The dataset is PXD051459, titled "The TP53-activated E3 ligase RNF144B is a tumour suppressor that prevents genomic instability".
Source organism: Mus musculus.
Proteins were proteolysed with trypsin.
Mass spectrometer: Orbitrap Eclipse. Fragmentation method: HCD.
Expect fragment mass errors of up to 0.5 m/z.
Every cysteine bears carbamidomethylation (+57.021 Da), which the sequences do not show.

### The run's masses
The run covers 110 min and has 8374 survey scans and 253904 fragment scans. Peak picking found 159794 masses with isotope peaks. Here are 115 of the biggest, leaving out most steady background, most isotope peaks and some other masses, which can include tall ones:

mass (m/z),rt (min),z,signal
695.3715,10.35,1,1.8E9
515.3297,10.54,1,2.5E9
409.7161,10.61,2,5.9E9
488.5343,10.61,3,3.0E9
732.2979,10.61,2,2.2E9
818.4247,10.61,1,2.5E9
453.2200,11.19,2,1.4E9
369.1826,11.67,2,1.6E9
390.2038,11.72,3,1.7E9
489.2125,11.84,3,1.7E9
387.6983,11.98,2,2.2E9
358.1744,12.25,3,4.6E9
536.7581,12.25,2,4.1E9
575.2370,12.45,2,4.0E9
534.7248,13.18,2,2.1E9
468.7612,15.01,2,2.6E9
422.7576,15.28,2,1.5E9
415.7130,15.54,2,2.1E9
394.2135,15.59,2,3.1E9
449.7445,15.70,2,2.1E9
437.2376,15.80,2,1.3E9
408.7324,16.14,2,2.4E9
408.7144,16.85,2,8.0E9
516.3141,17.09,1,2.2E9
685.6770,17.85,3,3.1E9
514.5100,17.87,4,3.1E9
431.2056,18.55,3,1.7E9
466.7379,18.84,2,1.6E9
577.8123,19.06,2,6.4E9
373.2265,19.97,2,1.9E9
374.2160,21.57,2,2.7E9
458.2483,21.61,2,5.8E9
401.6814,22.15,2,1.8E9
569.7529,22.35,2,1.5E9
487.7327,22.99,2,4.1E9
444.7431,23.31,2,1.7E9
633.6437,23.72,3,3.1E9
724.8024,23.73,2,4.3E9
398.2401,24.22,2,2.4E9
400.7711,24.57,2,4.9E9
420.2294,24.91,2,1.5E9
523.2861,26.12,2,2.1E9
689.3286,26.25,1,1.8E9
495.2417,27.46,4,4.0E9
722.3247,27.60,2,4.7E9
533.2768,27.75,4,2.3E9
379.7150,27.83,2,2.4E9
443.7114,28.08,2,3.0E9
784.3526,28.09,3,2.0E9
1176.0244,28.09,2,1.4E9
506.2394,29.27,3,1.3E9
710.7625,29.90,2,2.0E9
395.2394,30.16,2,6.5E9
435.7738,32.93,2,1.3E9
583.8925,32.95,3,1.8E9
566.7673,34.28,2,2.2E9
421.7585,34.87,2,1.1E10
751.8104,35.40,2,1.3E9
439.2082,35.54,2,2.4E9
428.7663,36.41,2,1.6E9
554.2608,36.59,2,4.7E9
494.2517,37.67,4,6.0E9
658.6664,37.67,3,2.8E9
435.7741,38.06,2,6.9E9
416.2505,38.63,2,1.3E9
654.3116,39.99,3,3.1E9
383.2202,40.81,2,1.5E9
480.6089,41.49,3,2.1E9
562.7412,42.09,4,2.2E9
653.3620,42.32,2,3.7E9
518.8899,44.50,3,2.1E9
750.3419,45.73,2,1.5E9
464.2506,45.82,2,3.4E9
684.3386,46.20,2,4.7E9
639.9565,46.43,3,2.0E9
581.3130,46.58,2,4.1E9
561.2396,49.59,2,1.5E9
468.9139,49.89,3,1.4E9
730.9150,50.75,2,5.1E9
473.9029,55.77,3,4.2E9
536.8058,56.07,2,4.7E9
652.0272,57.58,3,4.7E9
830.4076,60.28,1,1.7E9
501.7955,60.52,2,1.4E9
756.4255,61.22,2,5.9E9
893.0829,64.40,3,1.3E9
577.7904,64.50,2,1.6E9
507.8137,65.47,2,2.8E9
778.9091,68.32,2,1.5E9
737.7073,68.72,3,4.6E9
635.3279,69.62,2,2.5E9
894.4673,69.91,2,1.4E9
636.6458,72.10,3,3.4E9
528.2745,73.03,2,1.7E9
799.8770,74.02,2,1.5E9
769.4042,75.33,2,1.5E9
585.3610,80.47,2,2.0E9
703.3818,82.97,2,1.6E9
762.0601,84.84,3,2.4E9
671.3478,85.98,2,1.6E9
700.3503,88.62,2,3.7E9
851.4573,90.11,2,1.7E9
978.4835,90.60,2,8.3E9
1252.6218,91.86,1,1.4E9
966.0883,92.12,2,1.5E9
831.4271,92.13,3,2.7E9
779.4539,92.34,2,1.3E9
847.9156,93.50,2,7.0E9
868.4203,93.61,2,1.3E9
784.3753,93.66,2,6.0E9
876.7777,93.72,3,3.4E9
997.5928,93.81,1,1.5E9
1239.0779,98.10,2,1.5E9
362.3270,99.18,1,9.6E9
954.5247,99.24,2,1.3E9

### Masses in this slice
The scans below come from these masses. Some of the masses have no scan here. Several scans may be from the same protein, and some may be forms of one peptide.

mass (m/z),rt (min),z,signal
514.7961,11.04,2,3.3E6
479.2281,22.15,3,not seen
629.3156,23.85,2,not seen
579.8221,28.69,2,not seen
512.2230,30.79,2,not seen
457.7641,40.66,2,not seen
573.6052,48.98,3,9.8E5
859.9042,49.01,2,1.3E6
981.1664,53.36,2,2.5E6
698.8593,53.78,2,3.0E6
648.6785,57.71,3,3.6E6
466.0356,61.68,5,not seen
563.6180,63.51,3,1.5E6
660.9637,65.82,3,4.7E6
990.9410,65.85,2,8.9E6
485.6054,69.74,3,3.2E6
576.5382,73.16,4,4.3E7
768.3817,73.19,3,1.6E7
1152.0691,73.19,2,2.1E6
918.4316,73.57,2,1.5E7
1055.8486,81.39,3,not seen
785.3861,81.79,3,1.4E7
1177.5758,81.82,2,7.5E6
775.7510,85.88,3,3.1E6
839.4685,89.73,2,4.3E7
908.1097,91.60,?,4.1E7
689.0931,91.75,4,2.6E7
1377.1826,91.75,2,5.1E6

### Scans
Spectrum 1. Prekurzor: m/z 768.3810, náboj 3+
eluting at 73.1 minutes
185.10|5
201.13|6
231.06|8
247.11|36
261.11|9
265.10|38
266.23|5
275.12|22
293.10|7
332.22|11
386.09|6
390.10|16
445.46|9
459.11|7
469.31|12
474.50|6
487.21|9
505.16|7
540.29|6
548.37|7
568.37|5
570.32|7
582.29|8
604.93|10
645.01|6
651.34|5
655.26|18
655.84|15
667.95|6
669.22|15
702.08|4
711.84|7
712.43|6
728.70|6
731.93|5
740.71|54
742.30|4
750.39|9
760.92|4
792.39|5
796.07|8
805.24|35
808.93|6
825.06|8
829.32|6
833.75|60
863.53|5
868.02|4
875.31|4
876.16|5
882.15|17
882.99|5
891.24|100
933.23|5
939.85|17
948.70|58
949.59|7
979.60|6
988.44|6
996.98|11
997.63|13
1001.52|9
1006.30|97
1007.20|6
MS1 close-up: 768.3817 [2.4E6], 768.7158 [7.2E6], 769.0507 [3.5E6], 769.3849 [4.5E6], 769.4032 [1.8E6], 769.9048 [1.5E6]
Matches:
1. EYDDN[Deamidated]GEGITIFRPLHLANK [strong, 90%]
From: Protein disulfide-isomerase A3 (Pdia3, P27773)
Labelled peaks:
261.11 y2
265.10 a2
275.12 b2-H2O
293.10 b2
332.22 y3
390.10 b3-H2O
445.46 y4
505.16 b4-H2O
582.29 y5
604.93 b11^2 or y10^2
655.26 y11^2
740.71 y13^2
792.39 y7
805.24 y14^2 or b14^2
833.75 y15^2
882.15 y16-H2O^2
891.24 y16^2
939.85 y17-H2O^2
948.70 y8 or y17^2
996.98 y18-H2O^2
1006.30 y18^2

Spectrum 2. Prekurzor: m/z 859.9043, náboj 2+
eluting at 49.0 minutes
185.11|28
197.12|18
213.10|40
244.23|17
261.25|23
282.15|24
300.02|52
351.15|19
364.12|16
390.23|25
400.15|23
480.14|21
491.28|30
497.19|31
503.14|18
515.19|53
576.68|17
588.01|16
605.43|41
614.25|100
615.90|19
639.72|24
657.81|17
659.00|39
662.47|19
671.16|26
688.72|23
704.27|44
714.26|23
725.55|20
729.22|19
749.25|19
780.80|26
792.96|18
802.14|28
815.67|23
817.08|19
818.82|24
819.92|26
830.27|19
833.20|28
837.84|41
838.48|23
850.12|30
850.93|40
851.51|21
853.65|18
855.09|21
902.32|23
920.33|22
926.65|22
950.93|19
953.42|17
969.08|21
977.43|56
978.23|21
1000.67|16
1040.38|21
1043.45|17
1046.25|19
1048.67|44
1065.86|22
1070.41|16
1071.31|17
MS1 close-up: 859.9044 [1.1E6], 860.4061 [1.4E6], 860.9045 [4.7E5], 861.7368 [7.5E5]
Matches:
1. DPSSQVGACIVNTENK [very strong, 99%]
From: Deoxycytidylate deaminase (Dctd, Q8K2D6)
Labelled peaks:
185.11 a2
213.10 b2
261.25 y2
282.15 b3-H2O
300.02 b3
390.23 y3
491.28 y4
497.19 b5-H2O
515.19 b5
605.43 y5
614.25 b6
671.16 b7
704.27 y6
850.93 p-H2O^2
902.32 b9
977.43 y8
1048.67 y9

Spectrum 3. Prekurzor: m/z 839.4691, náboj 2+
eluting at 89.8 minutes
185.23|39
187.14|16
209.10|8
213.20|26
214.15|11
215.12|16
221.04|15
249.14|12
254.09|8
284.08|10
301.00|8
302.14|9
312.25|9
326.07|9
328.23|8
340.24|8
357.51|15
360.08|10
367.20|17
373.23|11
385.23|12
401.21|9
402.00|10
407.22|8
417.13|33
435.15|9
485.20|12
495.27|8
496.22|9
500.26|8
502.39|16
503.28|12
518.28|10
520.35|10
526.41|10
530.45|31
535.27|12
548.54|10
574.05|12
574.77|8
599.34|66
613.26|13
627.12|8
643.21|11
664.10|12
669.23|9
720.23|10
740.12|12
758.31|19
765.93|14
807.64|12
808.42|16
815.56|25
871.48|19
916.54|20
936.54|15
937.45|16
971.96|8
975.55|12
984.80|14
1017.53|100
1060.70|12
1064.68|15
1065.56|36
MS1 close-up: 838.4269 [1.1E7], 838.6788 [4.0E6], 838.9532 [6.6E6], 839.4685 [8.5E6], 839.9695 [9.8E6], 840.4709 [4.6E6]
Matches:
1. YGLTLLTTTDPELIK [very strong, 99%]
From: Mitotic spindle assembly checkpoint protein MAD2A (Mad2l1, Q9Z1B5)
Labelled peaks:
221.04 b2
373.23 y3
407.22 a4
417.13 b4-H2O
435.15 b4
502.39 y4
520.35 a5
530.45 b5-H2O
599.34 y5
815.56 y7
916.54 y8
1017.53 y9

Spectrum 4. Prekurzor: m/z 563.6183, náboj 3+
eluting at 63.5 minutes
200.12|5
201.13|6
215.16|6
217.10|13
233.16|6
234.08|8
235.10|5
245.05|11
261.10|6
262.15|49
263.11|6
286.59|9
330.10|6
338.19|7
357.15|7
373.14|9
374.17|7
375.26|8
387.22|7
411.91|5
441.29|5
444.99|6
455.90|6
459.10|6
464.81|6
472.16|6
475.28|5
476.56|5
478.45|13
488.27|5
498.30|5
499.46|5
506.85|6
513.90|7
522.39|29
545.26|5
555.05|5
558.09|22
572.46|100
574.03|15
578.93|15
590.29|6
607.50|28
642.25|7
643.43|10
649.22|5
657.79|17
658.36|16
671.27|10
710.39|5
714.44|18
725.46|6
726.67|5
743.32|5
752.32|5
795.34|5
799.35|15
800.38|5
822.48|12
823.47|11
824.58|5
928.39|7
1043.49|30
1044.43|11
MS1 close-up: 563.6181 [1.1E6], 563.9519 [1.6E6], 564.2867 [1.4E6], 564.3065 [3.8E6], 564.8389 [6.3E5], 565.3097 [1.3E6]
Matches:
1. FNLTGLN[Deamidated]EQVPHYR [very strong, 98%]
From: Casein kinase II subunit beta (Csnk2b, P67871)
Labelled peaks:
234.08 a2
245.05 b2-NH3
262.15 b2
286.59 y4^2
338.19 y2
375.26 b3
464.81 y7^2
475.28 y3
522.39 y8^2
572.46 y4
578.93 y9^2
607.50 y10^2
657.79 y11^2
671.27 y5
714.44 y12^2
799.35 y6
800.38 y6+i
928.39 y7
1043.49 y8
1044.43 y8+i

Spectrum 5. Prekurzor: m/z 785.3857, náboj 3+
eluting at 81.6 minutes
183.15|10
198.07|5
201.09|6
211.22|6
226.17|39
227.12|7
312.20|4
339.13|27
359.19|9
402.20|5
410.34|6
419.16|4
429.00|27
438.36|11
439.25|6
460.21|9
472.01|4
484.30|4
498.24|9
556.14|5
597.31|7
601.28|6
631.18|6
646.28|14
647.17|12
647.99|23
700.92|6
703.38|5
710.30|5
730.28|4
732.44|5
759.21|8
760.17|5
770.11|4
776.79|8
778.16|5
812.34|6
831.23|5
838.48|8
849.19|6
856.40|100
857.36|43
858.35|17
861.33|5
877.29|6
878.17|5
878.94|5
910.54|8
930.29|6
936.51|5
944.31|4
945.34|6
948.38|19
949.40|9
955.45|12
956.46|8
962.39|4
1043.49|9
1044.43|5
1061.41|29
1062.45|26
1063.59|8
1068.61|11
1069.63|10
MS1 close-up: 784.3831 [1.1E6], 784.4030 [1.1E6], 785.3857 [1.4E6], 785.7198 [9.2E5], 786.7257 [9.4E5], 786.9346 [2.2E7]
Matches:
1. VTEECEEAIPQLVPIGETPDK [very strong, 99%]
From: Ribosomal L1 domain-containing protein 1 (Rsl1d1, Q8BVY0)
Labelled peaks:
183.15 b2-H2O
201.09 b2
312.20 b3-H2O
359.19 y3
429.00 y8^2
460.21 y4
601.28 b5-H2O
646.28 y6
730.28 b6-H2O
838.48 y8-H2O
856.40 y8
857.36 y8+i
877.29 b7
930.29 b8-H2O
948.38 b8
949.40 b8+i
955.45 y9
956.46 y9+i
1043.49 b9-H2O
1044.43 b9-H2O+i
1061.41 b9
1068.61 y10
1069.63 y10+i

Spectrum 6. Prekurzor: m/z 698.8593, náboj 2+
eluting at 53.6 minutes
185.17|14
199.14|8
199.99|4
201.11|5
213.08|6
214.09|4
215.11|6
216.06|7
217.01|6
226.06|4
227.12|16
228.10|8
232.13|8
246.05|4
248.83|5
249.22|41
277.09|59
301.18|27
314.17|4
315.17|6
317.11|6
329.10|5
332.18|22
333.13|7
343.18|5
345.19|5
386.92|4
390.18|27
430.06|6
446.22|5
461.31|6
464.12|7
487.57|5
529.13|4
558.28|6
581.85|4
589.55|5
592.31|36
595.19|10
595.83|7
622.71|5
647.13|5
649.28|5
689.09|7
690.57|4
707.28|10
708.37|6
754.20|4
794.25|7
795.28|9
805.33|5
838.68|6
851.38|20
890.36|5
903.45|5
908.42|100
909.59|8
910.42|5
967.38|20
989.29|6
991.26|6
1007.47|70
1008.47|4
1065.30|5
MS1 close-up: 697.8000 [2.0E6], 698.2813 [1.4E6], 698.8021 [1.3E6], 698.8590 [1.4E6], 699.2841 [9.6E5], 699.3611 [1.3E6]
Matches:
1. LYIVGGSDPYGQK [very strong, 99%]
From: Influenza virus NS1A-binding protein homolog (Ivns1abp, Q920Q8)
Labelled peaks:
249.22 a2
277.09 b2
314.17 y3-H2O
315.17 y3-NH3
332.18 y3
390.18 b3
461.31 a4
592.31 y5
707.28 y6
708.37 y6+i
805.33 b8
851.38 y8
890.36 y9-H2O
908.42 y9
909.59 y9+i
1007.47 y10
1008.47 y10+i

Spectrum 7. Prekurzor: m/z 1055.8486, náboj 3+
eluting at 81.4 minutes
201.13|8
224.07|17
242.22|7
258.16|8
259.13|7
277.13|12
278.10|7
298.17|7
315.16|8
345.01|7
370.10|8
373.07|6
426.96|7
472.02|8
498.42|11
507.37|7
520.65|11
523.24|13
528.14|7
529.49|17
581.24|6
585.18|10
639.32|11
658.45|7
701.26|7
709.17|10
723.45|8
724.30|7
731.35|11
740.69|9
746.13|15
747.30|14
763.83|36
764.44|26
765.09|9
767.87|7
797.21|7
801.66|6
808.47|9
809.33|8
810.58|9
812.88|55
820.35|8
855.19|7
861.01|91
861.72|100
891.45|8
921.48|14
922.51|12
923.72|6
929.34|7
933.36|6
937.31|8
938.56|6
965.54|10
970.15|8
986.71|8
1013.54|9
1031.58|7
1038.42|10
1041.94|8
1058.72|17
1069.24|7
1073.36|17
Matches:
1. RGGGGSGGGGTQGAEEEPPPPLQAVLVADSFNR via the M+1 peak [weak, 60%]
2. RGGGGSGGGGTQ[Deamidated]GAEEEPPPPLQAVLVADSFNR [very weak, 10%]
3. RGGGGSGGGGTQGAEEEPPPPLQ[Deamidated]AVLVADSFNR [very weak, 5%]
4. none of these [very weak, 25%]
From: Translation initiation factor eIF2B subunit epsilon (Eif2b5, Q8CHW4), if the peptide is right
Labelled peaks (top candidate):
523.24 y4
529.49 b14^2 or b7
658.45 b16^2
709.17 y6
763.83 y14^2
808.47 y7
812.88 y15^2
861.01 y16^2
921.48 y8
929.34 b12
1073.36 b24^2

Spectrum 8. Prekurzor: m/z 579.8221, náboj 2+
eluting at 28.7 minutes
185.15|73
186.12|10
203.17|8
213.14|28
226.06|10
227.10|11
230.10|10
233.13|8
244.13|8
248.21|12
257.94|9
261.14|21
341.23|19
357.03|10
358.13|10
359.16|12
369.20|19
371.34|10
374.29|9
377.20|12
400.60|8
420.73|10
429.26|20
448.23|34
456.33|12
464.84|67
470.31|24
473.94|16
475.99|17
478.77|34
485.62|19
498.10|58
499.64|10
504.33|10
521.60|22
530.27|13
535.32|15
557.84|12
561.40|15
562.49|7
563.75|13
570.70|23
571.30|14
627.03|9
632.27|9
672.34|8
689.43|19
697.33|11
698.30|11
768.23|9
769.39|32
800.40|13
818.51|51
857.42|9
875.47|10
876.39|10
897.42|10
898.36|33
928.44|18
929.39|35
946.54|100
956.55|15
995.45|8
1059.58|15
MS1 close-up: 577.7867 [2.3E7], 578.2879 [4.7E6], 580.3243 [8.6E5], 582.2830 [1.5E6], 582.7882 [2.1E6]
Matches:
1. VLQEQIAETK [very strong, 99%]
From: GRIP and coiled-coil domain-containing protein 1 (Gcc1, Q9D4H2)
Labelled peaks:
185.15 a2
213.14 b2
248.21 y2
341.23 b3
377.20 y3
448.23 y4
470.31 b4
473.94 y8^2
561.40 y5
562.49 y5+i
672.34 y6-NH3
689.43 y6
818.51 y7
946.54 y8
995.45 b9-NH3
1059.58 y9

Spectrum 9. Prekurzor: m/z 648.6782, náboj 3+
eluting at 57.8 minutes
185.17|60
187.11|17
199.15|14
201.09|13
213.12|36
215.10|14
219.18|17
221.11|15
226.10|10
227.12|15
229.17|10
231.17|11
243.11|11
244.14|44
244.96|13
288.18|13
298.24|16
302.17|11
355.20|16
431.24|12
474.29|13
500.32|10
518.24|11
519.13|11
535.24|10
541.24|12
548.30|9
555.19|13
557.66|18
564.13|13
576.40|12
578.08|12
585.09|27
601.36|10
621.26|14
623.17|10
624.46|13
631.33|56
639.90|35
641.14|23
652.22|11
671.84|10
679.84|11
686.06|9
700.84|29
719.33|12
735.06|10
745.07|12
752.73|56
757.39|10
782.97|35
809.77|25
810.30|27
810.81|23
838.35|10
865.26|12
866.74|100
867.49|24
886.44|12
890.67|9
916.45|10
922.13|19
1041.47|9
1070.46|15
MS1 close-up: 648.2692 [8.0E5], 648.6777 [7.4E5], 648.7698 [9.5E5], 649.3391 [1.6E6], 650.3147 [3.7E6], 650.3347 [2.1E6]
Matches:
1. IVIDFDSINSRPSQKPQ [very strong, 99%]
From: Deoxycytidylate deaminase (Dctd, Q8K2D6)
Labelled peaks:
185.17 a2
213.12 b2
226.10 y2-H2O
227.12 y2-NH3
244.14 y2
298.24 a3
355.20 y3-NH3
500.32 y4
578.08 y10^2 or y15^3
621.26 y11^2
631.33 b11^2
752.73 y13^2
809.77 y14^2
866.74 y15^2
1041.47 y9

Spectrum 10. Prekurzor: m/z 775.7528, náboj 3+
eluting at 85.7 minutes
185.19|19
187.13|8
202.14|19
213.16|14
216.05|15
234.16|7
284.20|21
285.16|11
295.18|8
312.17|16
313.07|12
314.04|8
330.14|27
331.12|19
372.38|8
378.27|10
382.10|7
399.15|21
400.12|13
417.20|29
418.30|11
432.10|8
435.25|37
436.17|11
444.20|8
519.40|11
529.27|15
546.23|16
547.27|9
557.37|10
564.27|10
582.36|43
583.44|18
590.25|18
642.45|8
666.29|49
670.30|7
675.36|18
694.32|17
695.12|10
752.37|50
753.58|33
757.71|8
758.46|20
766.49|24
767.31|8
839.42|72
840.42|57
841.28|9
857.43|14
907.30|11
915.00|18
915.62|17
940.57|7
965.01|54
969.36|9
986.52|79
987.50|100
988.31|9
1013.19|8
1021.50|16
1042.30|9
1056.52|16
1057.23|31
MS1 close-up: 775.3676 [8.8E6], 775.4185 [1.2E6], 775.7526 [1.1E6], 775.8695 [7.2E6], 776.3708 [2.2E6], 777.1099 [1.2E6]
Matches:
1. LVAIVDVIDQNRALVDGPCTR via the M+1 peak [weak, 60%]
2. none of these [weak, 40%]
From: Large ribosomal subunit protein eL14 (Rpl14, Q9CR57), if the peptide is right
Labelled peaks:
185.19 a2
213.16 b2
284.20 b3
590.25 y5
694.32 y12^2
857.43 y15^2
915.00 y16^2
1021.50 y18^2
1056.52 y19^2

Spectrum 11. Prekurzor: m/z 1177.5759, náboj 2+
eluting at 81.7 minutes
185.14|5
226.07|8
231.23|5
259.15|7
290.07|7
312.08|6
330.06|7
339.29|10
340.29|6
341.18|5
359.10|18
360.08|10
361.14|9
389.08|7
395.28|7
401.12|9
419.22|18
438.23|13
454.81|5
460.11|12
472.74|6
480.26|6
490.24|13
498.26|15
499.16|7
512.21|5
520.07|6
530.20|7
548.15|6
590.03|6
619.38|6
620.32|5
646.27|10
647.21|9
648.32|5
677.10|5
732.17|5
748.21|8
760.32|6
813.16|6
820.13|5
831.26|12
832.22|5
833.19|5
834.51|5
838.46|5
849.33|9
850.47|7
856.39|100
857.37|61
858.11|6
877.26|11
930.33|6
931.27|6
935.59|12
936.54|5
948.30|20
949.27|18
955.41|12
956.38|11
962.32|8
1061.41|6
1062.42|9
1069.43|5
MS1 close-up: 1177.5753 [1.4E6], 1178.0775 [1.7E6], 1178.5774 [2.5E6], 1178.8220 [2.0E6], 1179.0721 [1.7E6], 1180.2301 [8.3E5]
The same neutral mass as scan 5, in a different charge state and at about the same time. Shared peaks include scan 5's b7, b8, b9, y3, y4, y6, y8 and y9.
Matches:
1. VTEECEEAIPQLVPIGETPDK [very strong, 99%]
From: Ribosomal L1 domain-containing protein 1 (Rsl1d1, Q8BVY0)
Labelled peaks:
312.08 b3-H2O
330.06 b3
359.10 y3
460.11 y4
646.27 y6
748.21 b6
838.46 y8-H2O
849.33 a7
856.39 y8
857.37 y8+i
877.26 b7
930.33 b8-H2O
948.30 b8
955.41 y9
1061.41 b9

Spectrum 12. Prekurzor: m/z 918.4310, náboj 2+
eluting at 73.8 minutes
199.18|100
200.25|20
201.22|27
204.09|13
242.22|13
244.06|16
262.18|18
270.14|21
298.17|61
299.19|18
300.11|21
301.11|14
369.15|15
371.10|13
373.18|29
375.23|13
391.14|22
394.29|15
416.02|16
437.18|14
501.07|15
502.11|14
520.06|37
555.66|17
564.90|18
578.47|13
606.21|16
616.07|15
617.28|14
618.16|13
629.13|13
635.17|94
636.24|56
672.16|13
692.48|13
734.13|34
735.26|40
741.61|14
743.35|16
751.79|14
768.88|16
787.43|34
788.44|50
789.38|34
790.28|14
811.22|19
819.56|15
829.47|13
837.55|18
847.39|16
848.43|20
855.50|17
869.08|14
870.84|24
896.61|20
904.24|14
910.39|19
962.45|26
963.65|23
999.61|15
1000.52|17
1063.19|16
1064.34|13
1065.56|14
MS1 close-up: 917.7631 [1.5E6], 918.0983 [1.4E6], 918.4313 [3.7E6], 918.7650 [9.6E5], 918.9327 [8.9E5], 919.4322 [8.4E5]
Matches:
1. VVVAENFDDIVN[Deamidated]EEDK [very strong, 99%]
From: Protein disulfide-isomerase A3 (Pdia3, P27773)
Labelled peaks:
199.18 b2
244.06 y2-H2O
262.18 y2
270.14 a3
298.17 b3
369.15 b4
373.18 y3-H2O
391.14 y3
520.06 y4
635.17 y5
734.13 y6 or y12^2
819.56 y14^2
847.39 y7
869.08 y15^2
962.45 y8

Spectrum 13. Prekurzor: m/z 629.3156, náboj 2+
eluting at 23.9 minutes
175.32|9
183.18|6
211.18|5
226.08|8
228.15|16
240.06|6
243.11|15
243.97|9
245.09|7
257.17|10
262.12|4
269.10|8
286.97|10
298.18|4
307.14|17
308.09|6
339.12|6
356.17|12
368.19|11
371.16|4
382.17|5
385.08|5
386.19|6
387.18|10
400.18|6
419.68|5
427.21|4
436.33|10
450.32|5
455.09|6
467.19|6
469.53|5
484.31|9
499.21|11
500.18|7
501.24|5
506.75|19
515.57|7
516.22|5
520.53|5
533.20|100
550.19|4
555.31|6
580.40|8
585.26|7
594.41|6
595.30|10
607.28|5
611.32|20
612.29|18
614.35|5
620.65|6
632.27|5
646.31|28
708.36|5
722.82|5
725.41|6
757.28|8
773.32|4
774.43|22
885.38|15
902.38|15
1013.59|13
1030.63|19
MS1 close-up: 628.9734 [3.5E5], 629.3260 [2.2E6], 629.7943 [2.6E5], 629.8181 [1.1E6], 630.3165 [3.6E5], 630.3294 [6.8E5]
Matches:
1. LNQQQLPECK [very strong, 99%]
From: 28S rRNA (uridine-N(3))-methyltransferase (Spout1, Q3UHX9)
Labelled peaks:
211.18 b2-NH3
228.15 b2
307.14 y2
339.12 b3-NH3
356.17 b3
436.33 y3
467.19 b4-NH3
484.31 b4
506.75 y8-H2O^2
516.22 y4-NH3
533.20 y4
594.41 b5-H2O
595.30 b5-NH3
646.31 y5
708.36 b6-NH3
725.41 b6
757.28 y6-NH3
774.43 y6
885.38 y7-NH3
902.38 y7
1030.63 y8

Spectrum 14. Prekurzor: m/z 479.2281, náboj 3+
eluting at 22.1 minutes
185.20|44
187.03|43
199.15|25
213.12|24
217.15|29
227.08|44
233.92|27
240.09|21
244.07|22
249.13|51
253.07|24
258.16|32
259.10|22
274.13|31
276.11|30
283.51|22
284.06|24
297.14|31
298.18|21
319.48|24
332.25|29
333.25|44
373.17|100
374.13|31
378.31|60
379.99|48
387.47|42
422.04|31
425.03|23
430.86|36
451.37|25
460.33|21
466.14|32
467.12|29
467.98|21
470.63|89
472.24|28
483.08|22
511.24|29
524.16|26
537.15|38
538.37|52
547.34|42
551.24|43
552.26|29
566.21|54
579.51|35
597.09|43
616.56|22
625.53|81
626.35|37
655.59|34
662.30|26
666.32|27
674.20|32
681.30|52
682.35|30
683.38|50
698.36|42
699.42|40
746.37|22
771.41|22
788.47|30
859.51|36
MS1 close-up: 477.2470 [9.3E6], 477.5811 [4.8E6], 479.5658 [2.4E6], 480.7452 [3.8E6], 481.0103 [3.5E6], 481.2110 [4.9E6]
Matches:
1. ADGVEEHPEVPEK [very strong, 99%]
From: TELO2-interacting protein 2 (Tti2, Q8BGV4)
Labelled peaks:
187.03 b2
244.07 b3
276.11 y2
373.17 y3
374.13 y3+i
472.24 y4 or b5
483.08 y8^2 or b9^2
547.34 y9^2
597.09 y10^2
625.53 y11^2
698.36 y6

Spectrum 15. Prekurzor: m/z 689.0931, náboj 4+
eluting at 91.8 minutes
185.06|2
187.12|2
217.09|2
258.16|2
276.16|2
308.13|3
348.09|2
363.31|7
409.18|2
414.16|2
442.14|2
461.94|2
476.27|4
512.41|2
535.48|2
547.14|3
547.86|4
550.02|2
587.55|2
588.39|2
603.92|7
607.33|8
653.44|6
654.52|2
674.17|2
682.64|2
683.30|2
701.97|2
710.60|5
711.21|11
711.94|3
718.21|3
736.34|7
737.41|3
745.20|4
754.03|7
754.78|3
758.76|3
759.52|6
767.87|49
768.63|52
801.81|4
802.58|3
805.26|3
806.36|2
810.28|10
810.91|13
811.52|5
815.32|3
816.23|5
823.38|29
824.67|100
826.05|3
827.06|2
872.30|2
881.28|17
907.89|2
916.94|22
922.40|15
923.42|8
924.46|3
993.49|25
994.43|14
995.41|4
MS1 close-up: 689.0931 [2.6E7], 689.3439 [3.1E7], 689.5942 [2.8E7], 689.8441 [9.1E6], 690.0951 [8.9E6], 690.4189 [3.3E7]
Matches:
1. IGHTGMETEHIVDNILAVSEMLSEK [very strong, 99%]
From: Ribosomal L1 domain-containing protein 1 (Rsl1d1, Q8BVY0)
Labelled peaks:
308.13 b3
363.31 y3
409.18 b4
476.27 y4
603.92 b11^2
607.33 y5
653.44 b12^2
711.21 b13^2
736.34 y6
737.41 y6+i
767.87 b14^2
810.28 y22-H2O^3 or b8-NH3
823.38 y7
824.67 b15^2
881.28 b16^2
916.94 b17^2
922.40 y8
923.42 y8+i
993.49 y9
994.43 y9+i

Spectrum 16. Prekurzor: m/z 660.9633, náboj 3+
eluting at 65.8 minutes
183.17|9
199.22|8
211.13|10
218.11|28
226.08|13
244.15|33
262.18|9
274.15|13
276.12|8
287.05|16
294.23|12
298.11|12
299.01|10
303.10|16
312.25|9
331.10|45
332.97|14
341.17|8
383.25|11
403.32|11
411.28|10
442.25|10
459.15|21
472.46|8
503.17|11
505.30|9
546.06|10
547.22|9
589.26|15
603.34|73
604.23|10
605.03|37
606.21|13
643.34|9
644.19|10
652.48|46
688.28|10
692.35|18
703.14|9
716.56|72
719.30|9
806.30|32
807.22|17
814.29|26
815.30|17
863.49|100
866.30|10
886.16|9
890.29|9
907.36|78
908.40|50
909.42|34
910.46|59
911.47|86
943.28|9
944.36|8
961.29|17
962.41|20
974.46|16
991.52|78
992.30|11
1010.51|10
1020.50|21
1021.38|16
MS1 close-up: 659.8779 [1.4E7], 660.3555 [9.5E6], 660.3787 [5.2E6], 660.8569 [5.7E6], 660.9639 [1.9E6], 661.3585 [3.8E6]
Matches:
1. WEESGPQFITNCEEVR [very strong, 99%]
From: Mitotic spindle assembly checkpoint protein MAD2A (Mad2l1, Q9Z1B5)
Labelled peaks:
274.15 y2
298.11 b2-H2O
403.32 y3
589.26 b5
692.35 y5
716.56 b12-H2O^2 or y12-H2O^2
806.30 y6
807.22 y6+i
814.29 b7
815.30 b7+i
890.29 y7-NH3
907.36 y7
908.40 y7+i
961.29 b8
1020.50 y8
1021.38 y8+i

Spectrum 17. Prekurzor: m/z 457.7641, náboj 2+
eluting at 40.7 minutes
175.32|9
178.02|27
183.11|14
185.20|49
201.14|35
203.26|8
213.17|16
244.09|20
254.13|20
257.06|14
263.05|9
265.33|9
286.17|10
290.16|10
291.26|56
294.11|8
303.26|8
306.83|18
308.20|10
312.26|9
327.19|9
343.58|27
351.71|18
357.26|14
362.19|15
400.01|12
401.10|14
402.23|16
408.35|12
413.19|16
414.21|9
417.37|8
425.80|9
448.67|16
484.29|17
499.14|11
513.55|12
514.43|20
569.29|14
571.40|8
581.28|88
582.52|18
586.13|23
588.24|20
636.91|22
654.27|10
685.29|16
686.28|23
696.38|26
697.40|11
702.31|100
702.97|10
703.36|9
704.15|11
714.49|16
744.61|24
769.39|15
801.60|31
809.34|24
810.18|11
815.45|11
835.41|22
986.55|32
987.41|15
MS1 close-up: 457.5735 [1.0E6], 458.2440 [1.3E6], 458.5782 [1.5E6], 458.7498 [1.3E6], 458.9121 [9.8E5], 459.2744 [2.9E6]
Matches:
1. VINWVQR [strong, 95%]
From: Influenza virus NS1A-binding protein homolog (Ivns1abp, Q920Q8)
Labelled peaks:
185.20 a2
213.17 b2
303.26 y2
327.19 b3
351.71 y5^2
402.23 y3
408.35 y6^2
448.67 p-H2O^2
588.24 y4
702.31 y5
815.45 y6

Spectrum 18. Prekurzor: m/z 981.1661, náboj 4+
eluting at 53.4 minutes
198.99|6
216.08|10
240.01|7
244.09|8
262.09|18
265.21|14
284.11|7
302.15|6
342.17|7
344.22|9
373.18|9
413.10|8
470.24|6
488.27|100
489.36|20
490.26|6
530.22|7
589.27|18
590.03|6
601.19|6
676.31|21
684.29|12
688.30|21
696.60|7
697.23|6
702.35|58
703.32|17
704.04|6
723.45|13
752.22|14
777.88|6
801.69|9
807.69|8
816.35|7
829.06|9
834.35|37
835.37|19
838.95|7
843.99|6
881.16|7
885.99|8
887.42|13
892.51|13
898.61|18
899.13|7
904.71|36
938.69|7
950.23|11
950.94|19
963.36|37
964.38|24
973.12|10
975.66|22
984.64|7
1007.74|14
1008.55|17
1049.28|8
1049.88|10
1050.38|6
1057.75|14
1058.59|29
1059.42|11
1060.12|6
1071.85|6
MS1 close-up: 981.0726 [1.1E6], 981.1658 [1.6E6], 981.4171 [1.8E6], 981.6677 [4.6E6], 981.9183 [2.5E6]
Matches:
1. KDEESIPMETEETHLEDTAESQQN[Deamidated]GEEGTSTPEDK [moderate, 80%]
2. none of these [very weak, 20%]
From: SWI/SNF-related matrix-associated actin-dependent regulator of chromatin subfamily E member 1 (Smarce1, O54941), if the peptide is right
Labelled peaks:
216.08 a2
262.09 y2
373.18 b3
470.24 y4-H2O
488.27 y4
489.36 y4+i
530.22 b9^2
589.27 y5 or b5
676.31 y6
684.29 b6-H2O
702.35 b6
703.32 b6+i
801.69 y22^3 or b21^3
816.35 y8-H2O
829.06 b14^2
834.35 y8
835.37 y8+i
904.71 y17^2
963.36 y9
964.38 y9+i
1007.74 b17^2

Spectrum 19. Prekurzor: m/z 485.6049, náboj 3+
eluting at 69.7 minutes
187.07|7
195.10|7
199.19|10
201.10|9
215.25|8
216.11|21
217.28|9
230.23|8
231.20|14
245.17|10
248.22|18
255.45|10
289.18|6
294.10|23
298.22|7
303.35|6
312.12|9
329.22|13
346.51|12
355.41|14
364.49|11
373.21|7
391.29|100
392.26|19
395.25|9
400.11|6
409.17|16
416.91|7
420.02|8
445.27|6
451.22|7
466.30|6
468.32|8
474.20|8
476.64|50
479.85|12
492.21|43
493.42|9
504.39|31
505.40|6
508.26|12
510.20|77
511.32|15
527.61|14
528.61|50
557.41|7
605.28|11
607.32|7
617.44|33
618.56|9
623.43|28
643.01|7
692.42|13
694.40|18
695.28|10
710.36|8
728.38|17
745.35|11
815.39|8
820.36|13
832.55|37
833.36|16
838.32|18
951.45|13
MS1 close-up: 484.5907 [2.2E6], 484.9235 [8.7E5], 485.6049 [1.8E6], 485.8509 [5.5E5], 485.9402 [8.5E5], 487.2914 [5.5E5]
Matches:
1. HGVN[Deamidated]TISQIIPFK [strong, 95%]
From: Ribosomal L1 domain-containing protein 1 (Rsl1d1, Q8BVY0)
Labelled peaks:
195.10 b2
294.10 y2 or b3
312.12 b6^2
391.29 y3
392.26 y3+i
409.17 b4
416.91 y7^2
420.02 b8^2
476.64 b9^2
479.85 p-H2O^3
492.21 b5-H2O
504.39 y4
505.40 y4+i
510.20 b5
511.32 b5+i
605.28 b6-H2O
617.44 y5
618.56 y5+i
623.43 b6
710.36 b7
745.35 y6
820.36 b8-H2O
832.55 y7
833.36 y7+i
838.32 b8
951.45 b9

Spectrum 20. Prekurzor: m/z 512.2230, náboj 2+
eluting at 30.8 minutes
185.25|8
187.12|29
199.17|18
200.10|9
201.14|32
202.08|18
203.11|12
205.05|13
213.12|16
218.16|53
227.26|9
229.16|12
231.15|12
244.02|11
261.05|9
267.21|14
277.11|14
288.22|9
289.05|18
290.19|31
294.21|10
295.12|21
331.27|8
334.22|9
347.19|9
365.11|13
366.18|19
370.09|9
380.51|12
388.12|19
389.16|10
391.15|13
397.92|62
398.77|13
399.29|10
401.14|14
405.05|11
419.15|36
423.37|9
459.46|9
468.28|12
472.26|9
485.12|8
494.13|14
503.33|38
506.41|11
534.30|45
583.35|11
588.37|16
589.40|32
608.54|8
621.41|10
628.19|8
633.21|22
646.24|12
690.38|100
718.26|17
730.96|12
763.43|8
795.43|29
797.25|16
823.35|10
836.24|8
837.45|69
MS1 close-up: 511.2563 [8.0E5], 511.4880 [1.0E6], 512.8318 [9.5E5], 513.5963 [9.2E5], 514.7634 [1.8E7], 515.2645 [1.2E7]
Matches:
1. GEFGVEDDR [very strong, 99%]
From: GRIP and coiled-coil domain-containing protein 1 (Gcc1, Q9D4H2)
Labelled peaks:
187.12 b2
290.19 y2
334.22 b3
391.15 b4
419.15 y7^2
472.26 b5-H2O
503.33 p-H2O^2
534.30 y4
633.21 y5
690.38 y6
837.45 y7

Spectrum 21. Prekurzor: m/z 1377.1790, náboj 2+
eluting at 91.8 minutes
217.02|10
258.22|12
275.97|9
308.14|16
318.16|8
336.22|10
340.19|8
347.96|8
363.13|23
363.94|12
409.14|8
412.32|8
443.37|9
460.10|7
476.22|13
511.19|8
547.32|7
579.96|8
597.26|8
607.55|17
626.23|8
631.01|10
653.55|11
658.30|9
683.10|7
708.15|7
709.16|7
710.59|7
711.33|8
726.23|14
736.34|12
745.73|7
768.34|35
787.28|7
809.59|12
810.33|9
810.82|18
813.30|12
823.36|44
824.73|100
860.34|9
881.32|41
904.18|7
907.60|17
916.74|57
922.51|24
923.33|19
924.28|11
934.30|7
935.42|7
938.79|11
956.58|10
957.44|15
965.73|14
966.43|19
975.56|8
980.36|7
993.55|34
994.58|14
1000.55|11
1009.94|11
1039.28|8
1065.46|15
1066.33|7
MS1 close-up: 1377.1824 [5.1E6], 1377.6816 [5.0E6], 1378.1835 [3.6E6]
The same neutral mass as scan 15, in a different charge state and at about the same time. The peaks in common include that scan's b16^2, b17^2, y3, y4, y6, y7, y8 and y9.
Matches:
1. IGHTGMETEHIVDNILAVSEMLSEK [very strong, 99%]
From: Ribosomal L1 domain-containing protein 1 (Rsl1d1, Q8BVY0)
Labelled peaks:
308.14 b3
363.13 y3
409.14 b4
476.22 y4
597.26 b6
708.15 b7-H2O
726.23 b7
736.34 y6
768.34 b14^2
823.36 y7
824.73 b15^2
881.32 b16^2
916.74 b17^2
922.51 y8
975.56 y9-H2O
993.55 y9
994.58 y9+i
1065.46 a10

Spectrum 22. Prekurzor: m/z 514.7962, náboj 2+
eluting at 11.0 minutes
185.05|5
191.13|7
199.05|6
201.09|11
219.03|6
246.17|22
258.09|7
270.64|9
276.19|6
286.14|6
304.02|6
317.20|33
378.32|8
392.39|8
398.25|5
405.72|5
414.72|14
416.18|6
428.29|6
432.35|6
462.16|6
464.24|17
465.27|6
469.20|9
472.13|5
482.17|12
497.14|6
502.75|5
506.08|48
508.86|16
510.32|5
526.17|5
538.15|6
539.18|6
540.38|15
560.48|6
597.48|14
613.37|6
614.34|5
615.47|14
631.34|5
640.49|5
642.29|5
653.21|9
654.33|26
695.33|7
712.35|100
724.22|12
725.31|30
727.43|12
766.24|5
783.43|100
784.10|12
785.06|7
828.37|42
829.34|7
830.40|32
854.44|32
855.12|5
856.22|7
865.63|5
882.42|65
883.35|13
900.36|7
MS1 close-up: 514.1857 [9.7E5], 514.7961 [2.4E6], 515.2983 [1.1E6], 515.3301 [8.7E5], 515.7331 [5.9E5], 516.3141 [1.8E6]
Matches:
1. RLQAAGN[Deamidated]AVK [very strong, 99%]
From: Talin-1 (Tln1, P26039)
Labelled peaks:
246.17 y2
270.64 b5^2
317.20 y3
398.25 b3
432.35 y4
469.20 b4
506.08 p-H2O^2
540.38 b5
597.48 b6
631.34 y7
695.33 b7-NH3
712.35 b7
783.43 b8
882.42 b9
883.35 b9+i

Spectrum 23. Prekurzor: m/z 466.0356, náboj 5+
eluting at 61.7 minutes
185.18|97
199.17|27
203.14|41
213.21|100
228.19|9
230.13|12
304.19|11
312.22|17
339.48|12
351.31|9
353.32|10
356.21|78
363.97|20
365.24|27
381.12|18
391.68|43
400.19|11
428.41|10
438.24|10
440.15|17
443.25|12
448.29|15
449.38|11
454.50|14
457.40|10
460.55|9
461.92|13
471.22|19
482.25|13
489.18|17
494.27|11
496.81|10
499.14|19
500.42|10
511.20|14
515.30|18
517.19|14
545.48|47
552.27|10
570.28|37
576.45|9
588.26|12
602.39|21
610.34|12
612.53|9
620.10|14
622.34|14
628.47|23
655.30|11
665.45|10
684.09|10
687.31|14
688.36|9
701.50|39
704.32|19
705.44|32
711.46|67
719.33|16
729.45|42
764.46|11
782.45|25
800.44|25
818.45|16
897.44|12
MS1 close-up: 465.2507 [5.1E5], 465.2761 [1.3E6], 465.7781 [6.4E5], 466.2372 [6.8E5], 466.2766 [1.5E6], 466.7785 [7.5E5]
Matches:
1. HQDLQFAGILNPLDSPHHMR [very strong, 99%]
From: 28S rRNA (uridine-N(3))-methyltransferase (Spout1, Q3UHX9)
Labelled peaks:
381.12 b3
443.25 y3
494.27 b4
545.48 y9^2
602.39 y10^2
622.34 b5
764.46 y6
897.44 b8

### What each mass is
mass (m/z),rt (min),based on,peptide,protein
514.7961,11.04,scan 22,RLQAAGN[Deamidated]AVK,Tln1
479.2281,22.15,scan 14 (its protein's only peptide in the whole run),ADGVEEHPEVPEK,Tti2 (rests on one peptide)
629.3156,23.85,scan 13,LNQQQLPECK,Spout1
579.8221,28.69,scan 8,VLQEQIAETK,Gcc1
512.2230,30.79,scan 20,GEFGVEDDR,Gcc1
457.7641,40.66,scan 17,VINWVQR,Ivns1abp
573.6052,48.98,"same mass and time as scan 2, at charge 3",DPSSQVGACIVNTENK,Dctd
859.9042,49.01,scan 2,DPSSQVGACIVNTENK,Dctd
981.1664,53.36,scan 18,KDEESIPMETEETHLEDTAESQQN[Deamidated]GEEGTSTPEDK (uncertain),"Smarce1, if the peptide is right"
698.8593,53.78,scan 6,LYIVGGSDPYGQK,Ivns1abp
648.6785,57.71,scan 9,IVIDFDSINSRPSQKPQ,Dctd
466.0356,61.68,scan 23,HQDLQFAGILNPLDSPHHMR,Spout1
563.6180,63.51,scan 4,FNLTGLN[Deamidated]EQVPHYR,Csnk2b
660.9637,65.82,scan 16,WEESGPQFITNCEEVR,Mad2l1
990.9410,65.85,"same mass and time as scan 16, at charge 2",WEESGPQFITNCEEVR,Mad2l1
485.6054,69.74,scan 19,HGVN[Deamidated]TISQIIPFK,Rsl1d1
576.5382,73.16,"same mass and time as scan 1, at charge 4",EYDDN[Deamidated]GEGITIFRPLHLANK,Pdia3
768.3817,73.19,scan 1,EYDDN[Deamidated]GEGITIFRPLHLANK,Pdia3
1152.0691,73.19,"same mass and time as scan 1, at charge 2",EYDDN[Deamidated]GEGITIFRPLHLANK,Pdia3
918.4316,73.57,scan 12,VVVAENFDDIVN[Deamidated]EEDK,Pdia3
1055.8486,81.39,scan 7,RGGGGSGGGGTQGAEEEPPPPLQAVLVADSFNR via the M+1 peak (uncertain),"Eif2b5, if the peptide is right"
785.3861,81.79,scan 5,VTEECEEAIPQLVPIGETPDK,Rsl1d1
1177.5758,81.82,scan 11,VTEECEEAIPQLVPIGETPDK,Rsl1d1
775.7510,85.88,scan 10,LVAIVDVIDQNRALVDGPCTR via the M+1 peak (uncertain),"Rpl14, if the peptide is right"
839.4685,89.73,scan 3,YGLTLLTTTDPELIK,Mad2l1
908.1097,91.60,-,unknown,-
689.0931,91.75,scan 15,IGHTGMETEHIVDNILAVSEMLSEK,Rsl1d1
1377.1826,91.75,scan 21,IGHTGMETEHIVDNILAVSEMLSEK,Rsl1d1

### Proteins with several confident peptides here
- Scans 1 and 12: 2 peptides of Protein disulfide-isomerase A3 (Pdia3, P27773). These scans cover residues 195-214 and 380-395 of its 505 residues.
- Scans 2 and 9: 2 peptides of Deoxycytidylate deaminase (Dctd, Q8K2D6). These scans cover residues 32-47 and 162-178 of its 178 residues.
- Scans 3 and 16: 2 peptides of Mitotic spindle assembly checkpoint protein MAD2A (Mad2l1, Q9Z1B5). These scans cover residues 49-63 and 167-182 of its 205 residues.
- Scans 5, 11, 15, 19 and 21: 3 peptides of Ribosomal L1 domain-containing protein 1 (Rsl1d1, Q8BVY0). These scans cover residues 120-132, 215-239 and 343-363 of its 452 residues.
- Scans 6 and 17: 2 peptides of Influenza virus NS1A-binding protein homolog (Ivns1abp, Q920Q8). These scans cover residues 198-204 and 465-477 of its 642 residues.
- Scans 8 and 20: 2 peptides of GRIP and coiled-coil domain-containing protein 1 (Gcc1, Q9D4H2). These scans cover residues 112-120 and 217-226 of its 778 residues.
- Scans 13 and 23: 2 peptides of 28S rRNA (uridine-N(3))-methyltransferase (Spout1, Q3UHX9). These scans cover residues 164-183 and 232-241 of its 385 residues.